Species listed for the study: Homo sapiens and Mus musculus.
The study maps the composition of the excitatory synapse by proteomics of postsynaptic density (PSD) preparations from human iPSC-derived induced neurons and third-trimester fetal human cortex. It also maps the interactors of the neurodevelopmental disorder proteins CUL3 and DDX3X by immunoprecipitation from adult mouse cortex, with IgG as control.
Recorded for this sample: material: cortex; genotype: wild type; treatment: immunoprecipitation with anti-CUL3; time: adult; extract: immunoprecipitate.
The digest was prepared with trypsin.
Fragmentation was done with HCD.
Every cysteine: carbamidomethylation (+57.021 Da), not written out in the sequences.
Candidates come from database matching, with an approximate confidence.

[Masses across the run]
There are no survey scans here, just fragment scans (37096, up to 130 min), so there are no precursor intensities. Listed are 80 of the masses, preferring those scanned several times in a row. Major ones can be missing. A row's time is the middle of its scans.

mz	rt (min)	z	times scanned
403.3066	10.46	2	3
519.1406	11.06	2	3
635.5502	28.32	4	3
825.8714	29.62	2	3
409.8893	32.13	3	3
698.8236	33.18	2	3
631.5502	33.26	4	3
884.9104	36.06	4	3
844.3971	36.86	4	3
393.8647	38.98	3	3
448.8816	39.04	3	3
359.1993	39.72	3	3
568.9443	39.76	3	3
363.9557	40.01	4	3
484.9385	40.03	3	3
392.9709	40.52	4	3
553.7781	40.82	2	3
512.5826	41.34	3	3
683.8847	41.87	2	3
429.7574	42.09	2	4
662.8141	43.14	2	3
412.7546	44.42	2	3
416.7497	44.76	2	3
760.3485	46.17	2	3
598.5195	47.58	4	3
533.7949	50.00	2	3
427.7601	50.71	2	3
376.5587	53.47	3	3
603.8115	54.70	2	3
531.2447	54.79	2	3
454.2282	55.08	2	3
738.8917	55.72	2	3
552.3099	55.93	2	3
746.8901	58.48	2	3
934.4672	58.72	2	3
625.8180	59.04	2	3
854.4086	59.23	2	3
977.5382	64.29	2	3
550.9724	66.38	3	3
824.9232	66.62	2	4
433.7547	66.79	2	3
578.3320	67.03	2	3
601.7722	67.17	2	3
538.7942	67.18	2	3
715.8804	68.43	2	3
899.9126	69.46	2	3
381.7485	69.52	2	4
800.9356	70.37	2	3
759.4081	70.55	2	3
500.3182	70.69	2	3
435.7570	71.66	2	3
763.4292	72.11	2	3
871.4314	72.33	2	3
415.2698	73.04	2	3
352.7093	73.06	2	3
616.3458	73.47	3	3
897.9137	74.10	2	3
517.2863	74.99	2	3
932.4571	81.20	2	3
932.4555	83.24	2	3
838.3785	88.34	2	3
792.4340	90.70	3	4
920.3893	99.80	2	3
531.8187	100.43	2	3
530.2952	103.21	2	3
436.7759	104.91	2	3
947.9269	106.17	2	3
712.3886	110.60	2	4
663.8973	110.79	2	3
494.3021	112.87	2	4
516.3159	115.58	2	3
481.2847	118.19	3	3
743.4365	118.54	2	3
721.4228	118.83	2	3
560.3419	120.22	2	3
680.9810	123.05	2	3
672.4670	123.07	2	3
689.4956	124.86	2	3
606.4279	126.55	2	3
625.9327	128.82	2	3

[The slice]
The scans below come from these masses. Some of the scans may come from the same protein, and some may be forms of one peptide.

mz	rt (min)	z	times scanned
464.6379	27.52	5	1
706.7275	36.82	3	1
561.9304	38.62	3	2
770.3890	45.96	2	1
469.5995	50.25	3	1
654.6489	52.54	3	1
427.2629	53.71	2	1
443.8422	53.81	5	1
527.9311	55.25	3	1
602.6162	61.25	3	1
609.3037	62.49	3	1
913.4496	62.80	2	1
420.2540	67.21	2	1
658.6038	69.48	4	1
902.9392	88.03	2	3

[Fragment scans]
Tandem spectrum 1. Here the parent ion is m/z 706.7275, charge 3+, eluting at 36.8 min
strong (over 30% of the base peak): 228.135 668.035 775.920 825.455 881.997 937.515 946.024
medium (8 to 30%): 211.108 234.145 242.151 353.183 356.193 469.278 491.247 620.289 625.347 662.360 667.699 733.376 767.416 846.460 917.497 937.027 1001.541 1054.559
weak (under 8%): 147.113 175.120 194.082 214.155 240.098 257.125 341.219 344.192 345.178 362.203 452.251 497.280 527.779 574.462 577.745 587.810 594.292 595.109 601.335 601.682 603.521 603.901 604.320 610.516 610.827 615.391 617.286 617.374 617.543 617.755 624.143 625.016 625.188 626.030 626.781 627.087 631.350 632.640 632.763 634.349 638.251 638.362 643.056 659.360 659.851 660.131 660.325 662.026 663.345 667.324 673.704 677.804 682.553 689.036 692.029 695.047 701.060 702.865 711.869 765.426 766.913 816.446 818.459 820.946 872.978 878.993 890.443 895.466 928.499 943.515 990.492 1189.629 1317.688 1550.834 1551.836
Sequences that fit:
- VQQLVPKRDHALLEEQSK [0.99]
Protein: Alpha-actinin-4 (Actn4, P57780)
Ion assignments: y1 147.11, y2 234.15, y3 362.20, y4 491.25, y5 620.29, y6 733.38, y7 846.46, y8 917.50, y9 1054.56, y9++ 527.78, y11++ 663.35, y13 1550.83, y13++ 775.92, y14++ 825.46, y15++ 882.00, y16++ 946.02, y17+++ 673.70, b2 228.14, b3 356.19, b4 469.28, b15++ 878.99, y3-H2O 344.19, y3-NH3 345.18, y13-H2O++ 766.91, y14-H2O++ 816.45, y16-H2O++ 937.03, y16-NH3++ 937.52, y17-NH3++ 1001.54, b2-NH3 211.11, b4-NH3 452.25, precursor-NH3+++ 701.06, int. QL-CO 214.16, int. QL 242.15, int. QQ 257.13, int. QLV 341.22, y13 isotope 1551.84

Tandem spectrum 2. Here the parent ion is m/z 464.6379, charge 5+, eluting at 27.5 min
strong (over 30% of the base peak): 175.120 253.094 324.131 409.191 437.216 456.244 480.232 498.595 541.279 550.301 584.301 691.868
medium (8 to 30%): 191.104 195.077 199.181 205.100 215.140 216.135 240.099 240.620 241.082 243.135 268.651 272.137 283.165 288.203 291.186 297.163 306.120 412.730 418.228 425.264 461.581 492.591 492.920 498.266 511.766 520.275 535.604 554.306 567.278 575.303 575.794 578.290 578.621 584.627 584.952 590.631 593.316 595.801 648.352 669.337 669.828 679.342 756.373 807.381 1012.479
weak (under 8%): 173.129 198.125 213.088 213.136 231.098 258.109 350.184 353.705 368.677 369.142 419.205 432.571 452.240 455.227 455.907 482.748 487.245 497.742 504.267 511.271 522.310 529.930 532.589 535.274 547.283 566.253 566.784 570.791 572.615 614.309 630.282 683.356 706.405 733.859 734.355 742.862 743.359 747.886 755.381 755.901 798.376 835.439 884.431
Sequences that fit:
- RDHALLEEQSKQQSN[+0.9840]EHLR [0.90]
- RDHALLEEQSKQQ[+0.9840]SNEHLR [0.05]
Localization is not certain.
Protein: Alpha-actinin-4 (Actn4, P57780)
Ion assignments (best match): y1 175.12, y2 288.20, y3 425.26, y3++ 213.14, y4 554.31, y5 669.34, y6 756.37, y7 884.43, y8 1012.48, y9++ 570.79, y10++ 614.31, y12++ 742.86, y13++ 807.38, y17+++ 683.36, b2 272.14, b3 409.19, b3++ 205.10, b4 480.23, b4++ 240.62, b5 593.32, b5++ 297.16, b6 706.41, b6++ 353.71, b7 835.44, b7++ 418.23, b8++ 482.75, y4-H2O++ 268.65, y8-H2O++ 497.74, y11-NH3++ 669.83, y12-H2O++ 733.86, y12-NH3++ 734.36, y13-H2O++ 798.38, b5-H2O 575.30, a4 452.24, int. DHA 324.13, int. DHAL 437.22, y12++ isotope 743.36

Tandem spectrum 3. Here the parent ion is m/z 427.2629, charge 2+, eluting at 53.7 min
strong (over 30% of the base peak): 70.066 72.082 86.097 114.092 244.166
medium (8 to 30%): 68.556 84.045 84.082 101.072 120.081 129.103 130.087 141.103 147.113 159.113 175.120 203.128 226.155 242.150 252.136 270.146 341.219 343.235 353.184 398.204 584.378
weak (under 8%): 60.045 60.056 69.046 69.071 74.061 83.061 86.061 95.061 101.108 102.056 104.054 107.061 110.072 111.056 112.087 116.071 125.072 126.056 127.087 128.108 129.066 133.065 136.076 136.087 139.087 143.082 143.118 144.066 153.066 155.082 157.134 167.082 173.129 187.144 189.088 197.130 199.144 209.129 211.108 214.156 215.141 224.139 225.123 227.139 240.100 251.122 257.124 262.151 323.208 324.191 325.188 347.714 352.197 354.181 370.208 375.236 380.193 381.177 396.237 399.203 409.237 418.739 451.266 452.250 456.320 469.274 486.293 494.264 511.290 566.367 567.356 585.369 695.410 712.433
Sequences that fit:
- [+42.0106]-VQQLVPK [0.85]
Protein: Alpha-actinin-4 (Actn4, P57780)
Ion assignments: y1 147.11, y2 244.17, y3 343.24, y4 456.32, y5 584.38, y6 712.43, b2 270.15, b3 398.20, b4 511.29, y1-H2O 129.10, y1-NH3 130.09, y2-H2O 226.16, y2-NH3 227.14, y5-NH3 567.36, y6-NH3 695.41, b2-H2O 252.14, b3-H2O 380.19, b3-NH3 381.18, b4-NH3 494.26, a1 114.09, a2 242.15, a3 370.21, int. VP 197.13, int. QQ 257.12, int. QLV 341.22, int. QQLV 469.27, imm P 70.07, imm V 72.08, imm Q-NH3 84.05, imm K-NH3 84.08, imm L/I 86.10, imm Q 101.07, imm K 101.11

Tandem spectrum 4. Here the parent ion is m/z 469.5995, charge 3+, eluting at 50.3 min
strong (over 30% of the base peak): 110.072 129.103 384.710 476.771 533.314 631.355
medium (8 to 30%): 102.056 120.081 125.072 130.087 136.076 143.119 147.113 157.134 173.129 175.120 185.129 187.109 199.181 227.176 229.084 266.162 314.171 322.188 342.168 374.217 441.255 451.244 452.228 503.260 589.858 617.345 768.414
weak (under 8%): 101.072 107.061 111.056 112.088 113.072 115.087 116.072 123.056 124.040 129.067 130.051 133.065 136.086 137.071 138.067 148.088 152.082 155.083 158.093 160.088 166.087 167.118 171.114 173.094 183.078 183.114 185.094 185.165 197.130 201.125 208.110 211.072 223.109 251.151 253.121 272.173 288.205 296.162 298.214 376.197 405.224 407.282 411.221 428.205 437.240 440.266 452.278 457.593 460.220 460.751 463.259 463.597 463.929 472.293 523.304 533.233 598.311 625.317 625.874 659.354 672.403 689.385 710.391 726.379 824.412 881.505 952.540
Sequences that fit:
- [+27.9949]-EAILAIHKEAQR [0.80]
Protein: Alpha-actinin-4 (Actn4, P57780), if the peptide is right
Ion assignments: y1 175.12, y3 374.22, y4 503.26, y5 631.36, y6 768.41, y6++ 384.71, y7 881.51, y7++ 441.26, y8 952.54, y8++ 476.77, y9++ 533.31, y10++ 589.86, b2 229.08, b3 342.17, y1-NH3 158.09, y6-NH3++ 376.20, b2-H2O 211.07, b4-H2O 437.24, a1 130.05, a3 314.17, precursor-H2O+++ 463.60, precursor-NH3+++ 463.93, int. AI-CO 157.13, int. AI 185.13, int. IL-CO 199.18, int. IL 227.18, int. IH 251.15, int. HK 266.16, int. AIL 298.21, int. AIH 322.19, imm Q 101.07, imm E 102.06, imm H 110.07, imm R-NH3 112.09

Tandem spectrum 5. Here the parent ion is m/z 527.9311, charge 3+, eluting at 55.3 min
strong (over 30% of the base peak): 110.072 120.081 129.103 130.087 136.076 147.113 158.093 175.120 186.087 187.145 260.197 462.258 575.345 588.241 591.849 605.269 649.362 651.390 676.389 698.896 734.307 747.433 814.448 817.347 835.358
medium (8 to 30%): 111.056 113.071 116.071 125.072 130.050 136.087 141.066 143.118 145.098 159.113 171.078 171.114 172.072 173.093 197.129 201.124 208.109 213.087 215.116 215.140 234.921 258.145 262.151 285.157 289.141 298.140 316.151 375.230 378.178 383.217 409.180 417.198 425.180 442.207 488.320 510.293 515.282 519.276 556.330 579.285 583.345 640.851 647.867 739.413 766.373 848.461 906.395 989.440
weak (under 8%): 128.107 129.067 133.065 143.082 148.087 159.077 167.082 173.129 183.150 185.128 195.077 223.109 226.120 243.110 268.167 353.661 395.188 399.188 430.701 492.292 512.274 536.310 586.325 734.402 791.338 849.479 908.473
Sequences that fit:
- [+42.0106]-QRDYETATLSDIK [0.80]
Protein: Alpha-actinin-4 (Actn4, P57780), if the peptide is right
Ion assignments: y1 147.11, y2 260.20, y3 375.23, y4 462.26, y5 575.35, y6 676.39, y7 747.43, y8 848.46, b1 171.08, b3 442.21, b4 605.27, b5 734.31, b6 835.36, b7 906.40, y1-H2O 129.10, y1-NH3 130.09, b3-NH3 425.18, b4-NH3 588.24, b6-H2O 817.35, b6-H2O++ 409.18, b8-H2O 989.44, a1 143.08, int. LSD-H2O 298.14, int. LSD 316.15, int. TLSD 417.20, imm Y 136.08

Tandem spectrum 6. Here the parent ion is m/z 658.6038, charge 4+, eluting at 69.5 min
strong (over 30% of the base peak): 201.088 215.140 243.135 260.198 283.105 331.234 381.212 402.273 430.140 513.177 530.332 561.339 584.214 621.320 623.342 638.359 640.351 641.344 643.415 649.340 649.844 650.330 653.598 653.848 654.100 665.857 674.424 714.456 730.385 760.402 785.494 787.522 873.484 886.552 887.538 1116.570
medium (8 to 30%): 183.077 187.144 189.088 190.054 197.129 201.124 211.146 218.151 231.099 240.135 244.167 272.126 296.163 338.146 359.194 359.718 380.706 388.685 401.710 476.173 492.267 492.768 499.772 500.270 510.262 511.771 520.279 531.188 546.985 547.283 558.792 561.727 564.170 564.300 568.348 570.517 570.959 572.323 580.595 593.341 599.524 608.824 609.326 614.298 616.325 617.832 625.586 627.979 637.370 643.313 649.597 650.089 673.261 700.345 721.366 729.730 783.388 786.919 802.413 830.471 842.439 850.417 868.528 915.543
Sequences that fit:
- EALEKTEKQLETIDQLHLEYAK at M+2 [0.99]
Protein: Alpha-actinin-4 (Actn4, P57780)
Ion assignments: y2 218.15, y3 381.21, y4 510.26, y5 623.34, y6 760.40, y6++ 380.71, y7 873.48, y9 1116.57, y9++ 558.79, y11++ 665.86, y12++ 730.39, y13++ 786.92, y18+++ 729.73, b2 201.09, y2-NH3 201.12, y8-H2O++ 492.27, y8-NH3++ 492.77, y12-H2O++ 721.37, y14-NH3++ 842.44, b2-H2O 183.08, b3-H2O 296.16, b7-H2O 783.39, b9-H2O++ 520.28, b11-H2O++ 641.34, precursor-H2O++++ 653.60, precursor-NH3++++ 653.85, int. EKT 359.19, precursor-NH3++++ isotope 654.10

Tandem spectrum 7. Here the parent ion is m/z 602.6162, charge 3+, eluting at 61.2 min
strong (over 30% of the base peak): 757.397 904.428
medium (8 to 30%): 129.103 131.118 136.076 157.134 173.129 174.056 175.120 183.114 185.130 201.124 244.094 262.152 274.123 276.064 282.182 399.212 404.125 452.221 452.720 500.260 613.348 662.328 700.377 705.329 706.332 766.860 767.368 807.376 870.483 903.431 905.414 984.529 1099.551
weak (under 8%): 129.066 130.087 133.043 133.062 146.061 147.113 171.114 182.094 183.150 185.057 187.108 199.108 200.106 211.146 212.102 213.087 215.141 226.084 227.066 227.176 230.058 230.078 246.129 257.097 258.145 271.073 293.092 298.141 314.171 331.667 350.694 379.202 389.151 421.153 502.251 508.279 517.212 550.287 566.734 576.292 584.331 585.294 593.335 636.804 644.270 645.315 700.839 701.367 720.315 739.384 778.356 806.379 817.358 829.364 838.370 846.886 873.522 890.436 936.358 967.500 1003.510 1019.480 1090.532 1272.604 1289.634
Sequences that fit:
- ICDQW[+3.9949]DNLGSLTHSR [0.90]
Protein: Alpha-actinin-4 (Actn4, P57780)
Ion assignments: y1 175.12, y2 262.15, y3 399.21, y3++ 200.11, y4 500.26, y5 613.35, y6 700.38, y6++ 350.69, y7 757.40, y7++ 379.20, y8 870.48, y9 984.53, y10 1099.55, y10++ 550.29, y11 1289.63, y11++ 645.32, y13++ 766.86, y14++ 846.89, b2 274.12, b3 389.15, b4 517.21, b7 936.36, y7-H2O 739.38, y9-NH3 967.50, y11-NH3 1272.60, y11-NH3++ 636.80, y12-NH3++ 700.84, y14-NH3++ 838.37, a2 246.13, int. LGS 258.15, int. CDQ 404.13, imm C(cam) 133.04, y13++ isotope 767.37

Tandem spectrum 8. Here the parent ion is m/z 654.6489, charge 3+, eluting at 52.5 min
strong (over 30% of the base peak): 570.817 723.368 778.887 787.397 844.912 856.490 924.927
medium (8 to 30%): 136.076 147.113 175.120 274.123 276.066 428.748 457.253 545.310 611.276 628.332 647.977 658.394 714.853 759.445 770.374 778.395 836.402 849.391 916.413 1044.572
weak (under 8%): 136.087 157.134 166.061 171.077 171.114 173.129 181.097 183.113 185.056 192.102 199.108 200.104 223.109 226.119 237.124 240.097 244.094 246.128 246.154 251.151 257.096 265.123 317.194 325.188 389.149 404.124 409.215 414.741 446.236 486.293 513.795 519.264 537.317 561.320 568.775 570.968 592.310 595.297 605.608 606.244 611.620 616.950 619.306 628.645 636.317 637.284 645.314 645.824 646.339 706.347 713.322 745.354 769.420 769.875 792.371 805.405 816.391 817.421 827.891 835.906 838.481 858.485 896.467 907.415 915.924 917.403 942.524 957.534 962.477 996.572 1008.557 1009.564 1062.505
Against scan 7, the neutral mass is about 156.10 Da heavier. Shared peaks include that scan's b2, b3 and y1. Shifted by that mass, divided by the ion's charge: that scan's y7++ to 457.25 (y8++ here), y10++ to 628.33 (y11++ here), y11++ to 723.37 (y12++ here), y13++ to 844.91 (y14++ here), y14++ to 924.93 (y15++ here).
Sequences that fit:
- ICDQW[+3.9949]DNLGSLTHSRR [0.90]
Protein: Alpha-actinin-4 (Actn4, P57780)
Ion assignments: y1 175.12, y8++ 457.25, y9++ 513.80, y10++ 570.82, y11++ 628.33, y12++ 723.37, y13++ 787.40, y14++ 844.91, y15++ 924.93, y15+++ 616.95, b2 274.12, b3 389.15, y8-NH3 896.47, y9-NH3 1009.56, y12-NH3++ 714.85, y13-H2O++ 778.40, y13-NH3++ 778.89, y14-H2O++ 835.91, y14-NH3++ 836.40, y15-H2O++ 915.92, y15-NH3++ 916.41, a2 246.13, int. LG 171.11, int. DQ 244.09, int. CD 276.07, int. CDQ 404.12

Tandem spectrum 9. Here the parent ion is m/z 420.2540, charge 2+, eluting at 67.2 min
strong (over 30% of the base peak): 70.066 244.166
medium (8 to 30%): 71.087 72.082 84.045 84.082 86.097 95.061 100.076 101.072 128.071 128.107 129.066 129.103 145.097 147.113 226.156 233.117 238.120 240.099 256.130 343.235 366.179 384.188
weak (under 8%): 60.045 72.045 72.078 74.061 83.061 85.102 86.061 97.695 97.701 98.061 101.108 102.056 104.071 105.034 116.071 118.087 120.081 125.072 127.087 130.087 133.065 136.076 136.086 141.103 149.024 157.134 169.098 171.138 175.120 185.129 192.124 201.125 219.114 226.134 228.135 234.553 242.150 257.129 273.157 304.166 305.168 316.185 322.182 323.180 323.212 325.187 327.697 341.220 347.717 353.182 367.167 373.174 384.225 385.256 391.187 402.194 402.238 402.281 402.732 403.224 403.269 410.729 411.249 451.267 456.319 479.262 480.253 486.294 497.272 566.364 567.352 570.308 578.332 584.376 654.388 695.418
Against scan 3, the neutral mass is about 14.02 Da lighter. The peaks in common include that scan's y1, y2, y3, y4 and y5. Moved by the same mass: scan 3's b2 to 256.13, b3 to 384.19, b4 to 497.27.
Sequences that fit:
- [+27.9949]-VQQLVPK [0.90]
Protein: Alpha-actinin-4 (Actn4, P57780)
Ion assignments: y1 147.11, y2 244.17, y3 343.24, y4 456.32, y5 584.38, b1 128.07, b2 256.13, b3 384.19, b4 497.27, y1-H2O 129.10, y1-NH3 130.09, y2-H2O 226.16, y5-NH3 567.35, b2-H2O 238.12, b3-H2O 366.18, b4-H2O 479.26, b5-H2O 578.33, a1 100.08, a2 228.14, precursor-H2O++ 411.25, int. QL 242.15, int. QLV 341.22, imm P 70.07, imm V 72.08, imm Q-NH3 84.05, imm K-NH3 84.08, imm L/I 86.10, imm Q 101.07, imm K 101.11

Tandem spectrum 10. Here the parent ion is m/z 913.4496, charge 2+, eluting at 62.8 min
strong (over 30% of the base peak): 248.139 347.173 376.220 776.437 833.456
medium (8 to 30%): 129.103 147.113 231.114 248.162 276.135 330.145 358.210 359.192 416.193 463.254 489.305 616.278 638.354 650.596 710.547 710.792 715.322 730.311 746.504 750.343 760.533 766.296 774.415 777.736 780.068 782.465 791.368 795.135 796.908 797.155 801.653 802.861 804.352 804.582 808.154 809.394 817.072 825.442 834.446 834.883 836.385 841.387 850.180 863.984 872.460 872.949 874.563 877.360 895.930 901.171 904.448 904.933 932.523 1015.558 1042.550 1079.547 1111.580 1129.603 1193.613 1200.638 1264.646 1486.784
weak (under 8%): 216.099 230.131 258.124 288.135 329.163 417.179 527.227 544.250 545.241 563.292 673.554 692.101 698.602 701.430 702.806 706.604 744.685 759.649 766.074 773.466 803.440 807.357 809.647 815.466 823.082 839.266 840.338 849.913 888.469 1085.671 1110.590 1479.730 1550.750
Sequences that fit:
- QFASQANM[+15.9949]VGPW[+3.9949]IQTK [0.90]
Protein: Alpha-actinin-4 (Actn4, P57780)
Ion assignments: y1 147.11, y2 248.16, y3 376.22, y4 489.31, y6 776.44, y7 833.46, y8 932.52, y9 1079.55, y10 1193.61, y11 1264.65, y13 1479.73, y14 1550.75, b2 276.14, b3 347.17, y1-H2O 129.10, y3-H2O 358.21, y3-NH3 359.19, y9-CH4SO 1015.56, y10-CH4SO 1129.60, y11-CH4SO 1200.64, b2-H2O 258.12, b3-H2O 329.16, b3-NH3 330.15, b4-H2O 416.19, b4-NH3 417.18, b5-H2O 544.25, b5-NH3 545.24, b6-NH3 616.28, b7-NH3 730.31, b8-NH3 877.36, a2 248.14, precursor-H2O++ 904.45, precursor-NH3++ 904.93, int. SQ 216.10, int. PW[+3.9949] 288.14

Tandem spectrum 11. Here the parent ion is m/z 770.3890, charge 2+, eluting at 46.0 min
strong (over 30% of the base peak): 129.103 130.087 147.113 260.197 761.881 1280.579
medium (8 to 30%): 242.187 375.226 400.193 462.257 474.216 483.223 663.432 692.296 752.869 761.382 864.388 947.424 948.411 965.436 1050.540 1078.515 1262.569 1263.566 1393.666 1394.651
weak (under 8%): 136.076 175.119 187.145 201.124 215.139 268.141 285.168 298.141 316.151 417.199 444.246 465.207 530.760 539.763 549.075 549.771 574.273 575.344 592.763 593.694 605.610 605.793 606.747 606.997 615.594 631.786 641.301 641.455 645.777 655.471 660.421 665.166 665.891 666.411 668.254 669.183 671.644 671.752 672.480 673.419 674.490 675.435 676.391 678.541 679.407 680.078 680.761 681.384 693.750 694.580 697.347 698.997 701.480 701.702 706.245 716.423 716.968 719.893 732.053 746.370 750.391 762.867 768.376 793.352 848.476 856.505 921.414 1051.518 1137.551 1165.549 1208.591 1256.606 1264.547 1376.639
Sequences that fit:
- QRDYETATLSDIK [0.99]
Protein: Alpha-actinin-4 (Actn4, P57780)
Ion assignments: y1 147.11, y2 260.20, y3 375.23, y4 462.26, y5 575.34, y6 676.39, y8 848.48, b2 285.17, b3 400.19, b5 692.30, b6 793.35, b7 864.39, b8 965.44, b8++ 483.22, b9 1078.52, b9++ 539.76, b10 1165.55, b11 1280.58, b12 1393.67, y1-H2O 129.10, y1-NH3 130.09, y2-H2O 242.19, y4-H2O 444.25, y12-H2O++ 697.35, b2-NH3 268.14, b8-H2O 947.42, b8-NH3 948.41, b8-H2O++ 474.22, b9-H2O++ 530.76, b10-H2O++ 574.27, b11-H2O 1262.57, b11-NH3 1263.57, b11-H2O++ 631.79, b12-NH3 1376.64, a10 1137.55, precursor-H2O++ 761.38, precursor-NH3++ 761.88, int. TL-CO 187.15, int. LS 201.12, int. TL 215.14, int. LSD-H2O 298.14, int. LSD 316.15, int. TLSD 417.20, imm Y 136.08

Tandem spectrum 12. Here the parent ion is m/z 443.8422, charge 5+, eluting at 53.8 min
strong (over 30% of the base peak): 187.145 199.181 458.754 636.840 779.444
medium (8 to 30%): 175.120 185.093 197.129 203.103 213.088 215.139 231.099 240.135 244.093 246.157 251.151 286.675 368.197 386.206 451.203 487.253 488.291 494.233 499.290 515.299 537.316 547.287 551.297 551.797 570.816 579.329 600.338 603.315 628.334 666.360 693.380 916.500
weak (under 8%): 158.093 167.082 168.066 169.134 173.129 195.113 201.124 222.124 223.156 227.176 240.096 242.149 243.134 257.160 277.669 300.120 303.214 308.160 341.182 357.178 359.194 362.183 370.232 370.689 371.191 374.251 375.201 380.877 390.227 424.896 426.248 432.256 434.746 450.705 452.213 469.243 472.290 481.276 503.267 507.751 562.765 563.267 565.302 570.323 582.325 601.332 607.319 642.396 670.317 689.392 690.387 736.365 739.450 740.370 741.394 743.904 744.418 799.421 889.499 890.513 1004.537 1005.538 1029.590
Sequences that fit:
- TEKQLETIDQLHLEYAKR [0.99]
Protein: Alpha-actinin-4 (Actn4, P57780)
Ion assignments: y1 175.12, y2 303.21, y3 374.25, y4 537.32, y5 666.36, y6 779.44, y6++ 390.23, y7 916.50, y7++ 458.75, y8 1029.59, y8++ 515.30, y9++ 579.33, y10++ 636.84, y10+++ 424.90, y11++ 693.38, y12++ 743.90, b2 231.10, b3 359.19, b4 487.25, b5 600.34, y1-NH3 158.09, y9-H2O++ 570.32, y9-NH3++ 570.82, y10-NH3++ 628.33, y13-H2O++ 799.42, b2-H2O 213.09, b3-H2O 341.18, b4-H2O 469.24, b5-H2O 582.33, a2 203.10, int. TI-CO 187.15, int. TI-H2O 197.13, int. TI 215.14, int. LH-CO 223.16, int. QL 242.15, int. LE 243.13, int. DQ 244.09, int. LH 251.15, int. KQ 257.16, int. IDQ 357.18, int. EKQ-H2O 368.20, int. QLE 371.19, int. EKQ 386.21, int. EKQL 499.29

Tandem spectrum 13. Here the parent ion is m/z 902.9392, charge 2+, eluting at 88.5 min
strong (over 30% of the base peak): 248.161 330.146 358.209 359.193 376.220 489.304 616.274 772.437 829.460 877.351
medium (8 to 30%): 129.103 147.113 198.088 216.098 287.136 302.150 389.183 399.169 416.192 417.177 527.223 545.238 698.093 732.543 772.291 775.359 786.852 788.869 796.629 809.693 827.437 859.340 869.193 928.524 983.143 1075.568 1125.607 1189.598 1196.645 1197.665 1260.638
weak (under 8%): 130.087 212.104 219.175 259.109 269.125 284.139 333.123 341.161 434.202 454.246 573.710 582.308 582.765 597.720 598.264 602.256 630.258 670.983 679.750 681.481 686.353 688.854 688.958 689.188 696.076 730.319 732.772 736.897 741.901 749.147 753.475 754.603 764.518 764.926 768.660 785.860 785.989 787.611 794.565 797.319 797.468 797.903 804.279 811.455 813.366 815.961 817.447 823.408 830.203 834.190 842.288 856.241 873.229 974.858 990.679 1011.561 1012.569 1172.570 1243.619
Against scan 10, this peptide measures about 21.02 Da lighter. Shared peaks include that scan's y1, y2, y3 and y4.
Sequences that fit:
- [-17.0265]-QFASQANM[+15.9949]VGPWIQTK [0.99]
Protein: Alpha-actinin-4 (Actn4, P57780)
Ion assignments: y1 147.11, y2 248.16, y3 376.22, y4 489.30, y6 772.44, y7 829.46, y8 928.52, y9 1075.57, y10 1189.60, y11 1260.64, b2 259.11, b3 330.15, b4 417.18, b5 545.24, b6 616.27, b7 730.32, b8 877.35, y1-H2O 129.10, y1-NH3 130.09, y3-H2O 358.21, y3-NH3 359.19, y7-H2O 811.46, y9-CH4SO 1011.56, y10-CH4SO 1125.61, y10-NH3 1172.57, y11-CH4SO 1196.65, y11-NH3 1243.62, b4-H2O 399.17, b5-H2O 527.22, b6-H2O 598.26, b8-H2O 859.34, a3 302.15, a4 389.18, int. SQ-H2O 198.09, int. SQ 216.10, int. ASQ-H2O 269.13, int. PW 284.14, int. ASQ 287.14, int. ANM[+15.9949] 333.12, int. GPW 341.16, int. FASQ 434.20, int. GPWI 454.25, y9-CH4SO isotope 1012.57

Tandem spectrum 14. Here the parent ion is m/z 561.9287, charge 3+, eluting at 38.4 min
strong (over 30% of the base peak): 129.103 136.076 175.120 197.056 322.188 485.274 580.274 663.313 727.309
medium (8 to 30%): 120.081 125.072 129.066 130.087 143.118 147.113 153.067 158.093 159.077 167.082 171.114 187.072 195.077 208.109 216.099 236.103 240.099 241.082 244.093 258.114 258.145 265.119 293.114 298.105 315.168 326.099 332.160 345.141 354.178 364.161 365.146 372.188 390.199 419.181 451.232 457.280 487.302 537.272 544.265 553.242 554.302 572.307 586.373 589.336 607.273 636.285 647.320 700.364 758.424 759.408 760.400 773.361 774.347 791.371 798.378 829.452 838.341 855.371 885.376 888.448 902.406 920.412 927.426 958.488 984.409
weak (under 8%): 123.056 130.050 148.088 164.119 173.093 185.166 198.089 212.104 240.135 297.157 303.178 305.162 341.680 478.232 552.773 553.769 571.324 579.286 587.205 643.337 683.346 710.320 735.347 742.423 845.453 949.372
Sequences that fit:
- DAKGISQEQM[+15.9949]Q[+0.9840]EFR [0.99]
Protein: Alpha-actinin-4 (Actn4, P57780)
Ion assignments: y1 175.12, y2 322.19, y3 451.23, y4 580.27, y5 727.31, y5++ 364.16, y6 855.37, y7 984.41, b2 187.07, b3 315.17, b4 372.19, b5 485.27, b6 572.31, b7 700.36, y1-NH3 158.09, y2-NH3 305.16, y5-CH4SO 663.31, y5-CH4SO++ 332.16, y6-CH4SO 791.37, y6-NH3 838.34, y6-H2O++ 419.18, y7-CH4SO 920.41, b3-H2O 297.16, b4-H2O 354.18, b7-H2O++ 341.68, a2 159.08, a5 457.28, int. GIS-H2O 240.14, int. GIS 258.15, int. SQE 345.14, imm F 120.08

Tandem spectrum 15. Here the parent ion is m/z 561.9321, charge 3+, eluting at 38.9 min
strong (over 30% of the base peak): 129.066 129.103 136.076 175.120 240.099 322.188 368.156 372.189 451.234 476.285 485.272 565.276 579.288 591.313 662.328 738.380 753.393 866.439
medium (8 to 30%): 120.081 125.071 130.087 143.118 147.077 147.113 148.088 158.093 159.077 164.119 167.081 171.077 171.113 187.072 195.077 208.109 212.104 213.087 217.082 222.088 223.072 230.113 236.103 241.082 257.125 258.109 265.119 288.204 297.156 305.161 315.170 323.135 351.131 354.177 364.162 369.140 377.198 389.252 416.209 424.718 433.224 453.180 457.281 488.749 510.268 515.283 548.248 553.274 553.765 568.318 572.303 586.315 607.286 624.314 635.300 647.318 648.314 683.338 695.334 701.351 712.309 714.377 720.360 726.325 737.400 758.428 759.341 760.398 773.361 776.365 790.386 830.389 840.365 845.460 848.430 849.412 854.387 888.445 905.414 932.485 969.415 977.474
The same precursor as scan 14. A modification may sit on another residue here, which would move the fragments between the two sites. Shared peaks include scan 14's b2, b3, b4, b5, b6, y1, y2 and y3.
Sequences that fit:
- DAKGISQ[+0.9840]EQM[+15.9949]QEFR [0.75]
- DAKGISQEQM[+15.9949]QEFR at M+1 [0.05]
A deamidated peptide is hard to tell from a heavier isotope of the unmodified one.
Protein: Alpha-actinin-4 (Actn4, P57780), if the peptide is right
Ion assignments (best match): y1 175.12, y2 322.19, y3 451.23, y4 579.29, y5 726.33, y6 854.39, b2 187.07, b3 315.17, b4 372.19, b5 485.27, b6 572.30, b7 701.35, b8 830.39, y1-NH3 158.09, y2-NH3 305.16, y3-H2O 433.22, y5-CH4SO 662.33, y6-CH4SO 790.39, y13-NH3++ 776.37, b3-H2O 297.16, b4-H2O 354.18, b7-H2O 683.34, a2 159.08, a5 457.28, imm F 120.08

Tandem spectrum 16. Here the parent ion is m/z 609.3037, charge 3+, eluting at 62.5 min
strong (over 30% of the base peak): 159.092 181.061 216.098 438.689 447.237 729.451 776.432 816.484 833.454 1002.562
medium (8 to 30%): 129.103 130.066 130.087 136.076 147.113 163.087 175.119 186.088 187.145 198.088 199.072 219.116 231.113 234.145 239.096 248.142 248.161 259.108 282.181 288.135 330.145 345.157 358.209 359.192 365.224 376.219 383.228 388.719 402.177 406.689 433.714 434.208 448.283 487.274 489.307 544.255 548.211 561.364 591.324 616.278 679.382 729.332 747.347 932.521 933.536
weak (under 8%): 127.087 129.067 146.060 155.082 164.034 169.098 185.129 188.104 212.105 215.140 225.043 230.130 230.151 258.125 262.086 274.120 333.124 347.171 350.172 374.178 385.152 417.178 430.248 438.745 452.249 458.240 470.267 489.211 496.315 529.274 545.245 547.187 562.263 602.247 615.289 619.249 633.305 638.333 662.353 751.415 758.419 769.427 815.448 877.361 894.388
Same neutral mass as scan 10, at another charge and at about the same time. Shared peaks include scan 10's b3, y1, y2, y3, y4, y6, y7 and y8.
Sequences that fit:
- QFASQANM[+15.9949]VGPW[+3.9949]IQTK [0.90]
Protein: Alpha-actinin-4 (Actn4, P57780)
Ion assignments: y1 147.11, y2 248.16, y3 376.22, y4 489.31, y5 679.38, y6 776.43, y6++ 388.72, y7 833.45, y8 932.52, b3 347.17, b4 434.21, b5 562.26, b6 633.31, b7 747.35, b8 894.39, y1-H2O 129.10, y1-NH3 130.09, y2-H2O 230.15, y3-H2O 358.21, y3-NH3 359.19, y5-NH3 662.35, y6-H2O 758.42, y7-H2O 815.45, b2-H2O 258.13, b2-NH3 259.11, b3-NH3 330.15, b4-NH3 417.18, b5-H2O 544.26, b5-NH3 545.25, b6-H2O 615.29, b6-NH3 616.28, b7-H2O 729.33, b8-NH3 877.36, a2 248.14, int. ANM[+15.9949] 333.12, int. GPW[+3.9949] 345.16, int. GPW[+3.9949]I 458.24, imm W 159.09

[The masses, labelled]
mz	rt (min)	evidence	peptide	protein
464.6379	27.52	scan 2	RDHALLEEQSKQQSN[+0.9840]EHLR (site uncertain)	Actn4
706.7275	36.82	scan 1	VQQLVPKRDHALLEEQSK	Actn4
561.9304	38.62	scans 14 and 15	DAKGISQEQM[+15.9949]Q[+0.9840]EFR	Actn4
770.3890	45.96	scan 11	QRDYETATLSDIK	Actn4
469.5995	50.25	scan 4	[+27.9949]-EAILAIHKEAQR (uncertain)	Actn4, if the peptide is right
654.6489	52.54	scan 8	ICDQW[+3.9949]DNLGSLTHSRR	Actn4
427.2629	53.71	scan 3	[+42.0106]-VQQLVPK	Actn4
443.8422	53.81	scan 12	TEKQLETIDQLHLEYAKR	Actn4
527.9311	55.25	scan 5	[+42.0106]-QRDYETATLSDIK (uncertain)	Actn4, if the peptide is right
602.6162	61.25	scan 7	ICDQW[+3.9949]DNLGSLTHSR	Actn4
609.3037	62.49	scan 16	QFASQANM[+15.9949]VGPW[+3.9949]IQTK	Actn4
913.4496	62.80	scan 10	QFASQANM[+15.9949]VGPW[+3.9949]IQTK	Actn4
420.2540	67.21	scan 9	[+27.9949]-VQQLVPK	Actn4
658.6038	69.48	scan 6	EALEKTEKQLETIDQLHLEYAK at M+2	Actn4
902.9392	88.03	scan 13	[-17.0265]-QFASQANM[+15.9949]VGPWIQTK	Actn4

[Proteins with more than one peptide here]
- Scans 1, 2, 3, 6, 7, 8, 9, 10, 11, 12, 13, 14 and 16: 10 peptides of Alpha-actinin-4 (Actn4, P57780). These scans cover residues 439-451, 499-537, 627-652, 654-669 and 759-772 of its 912 residues. Scans 4, 5 and 15 may belong here too.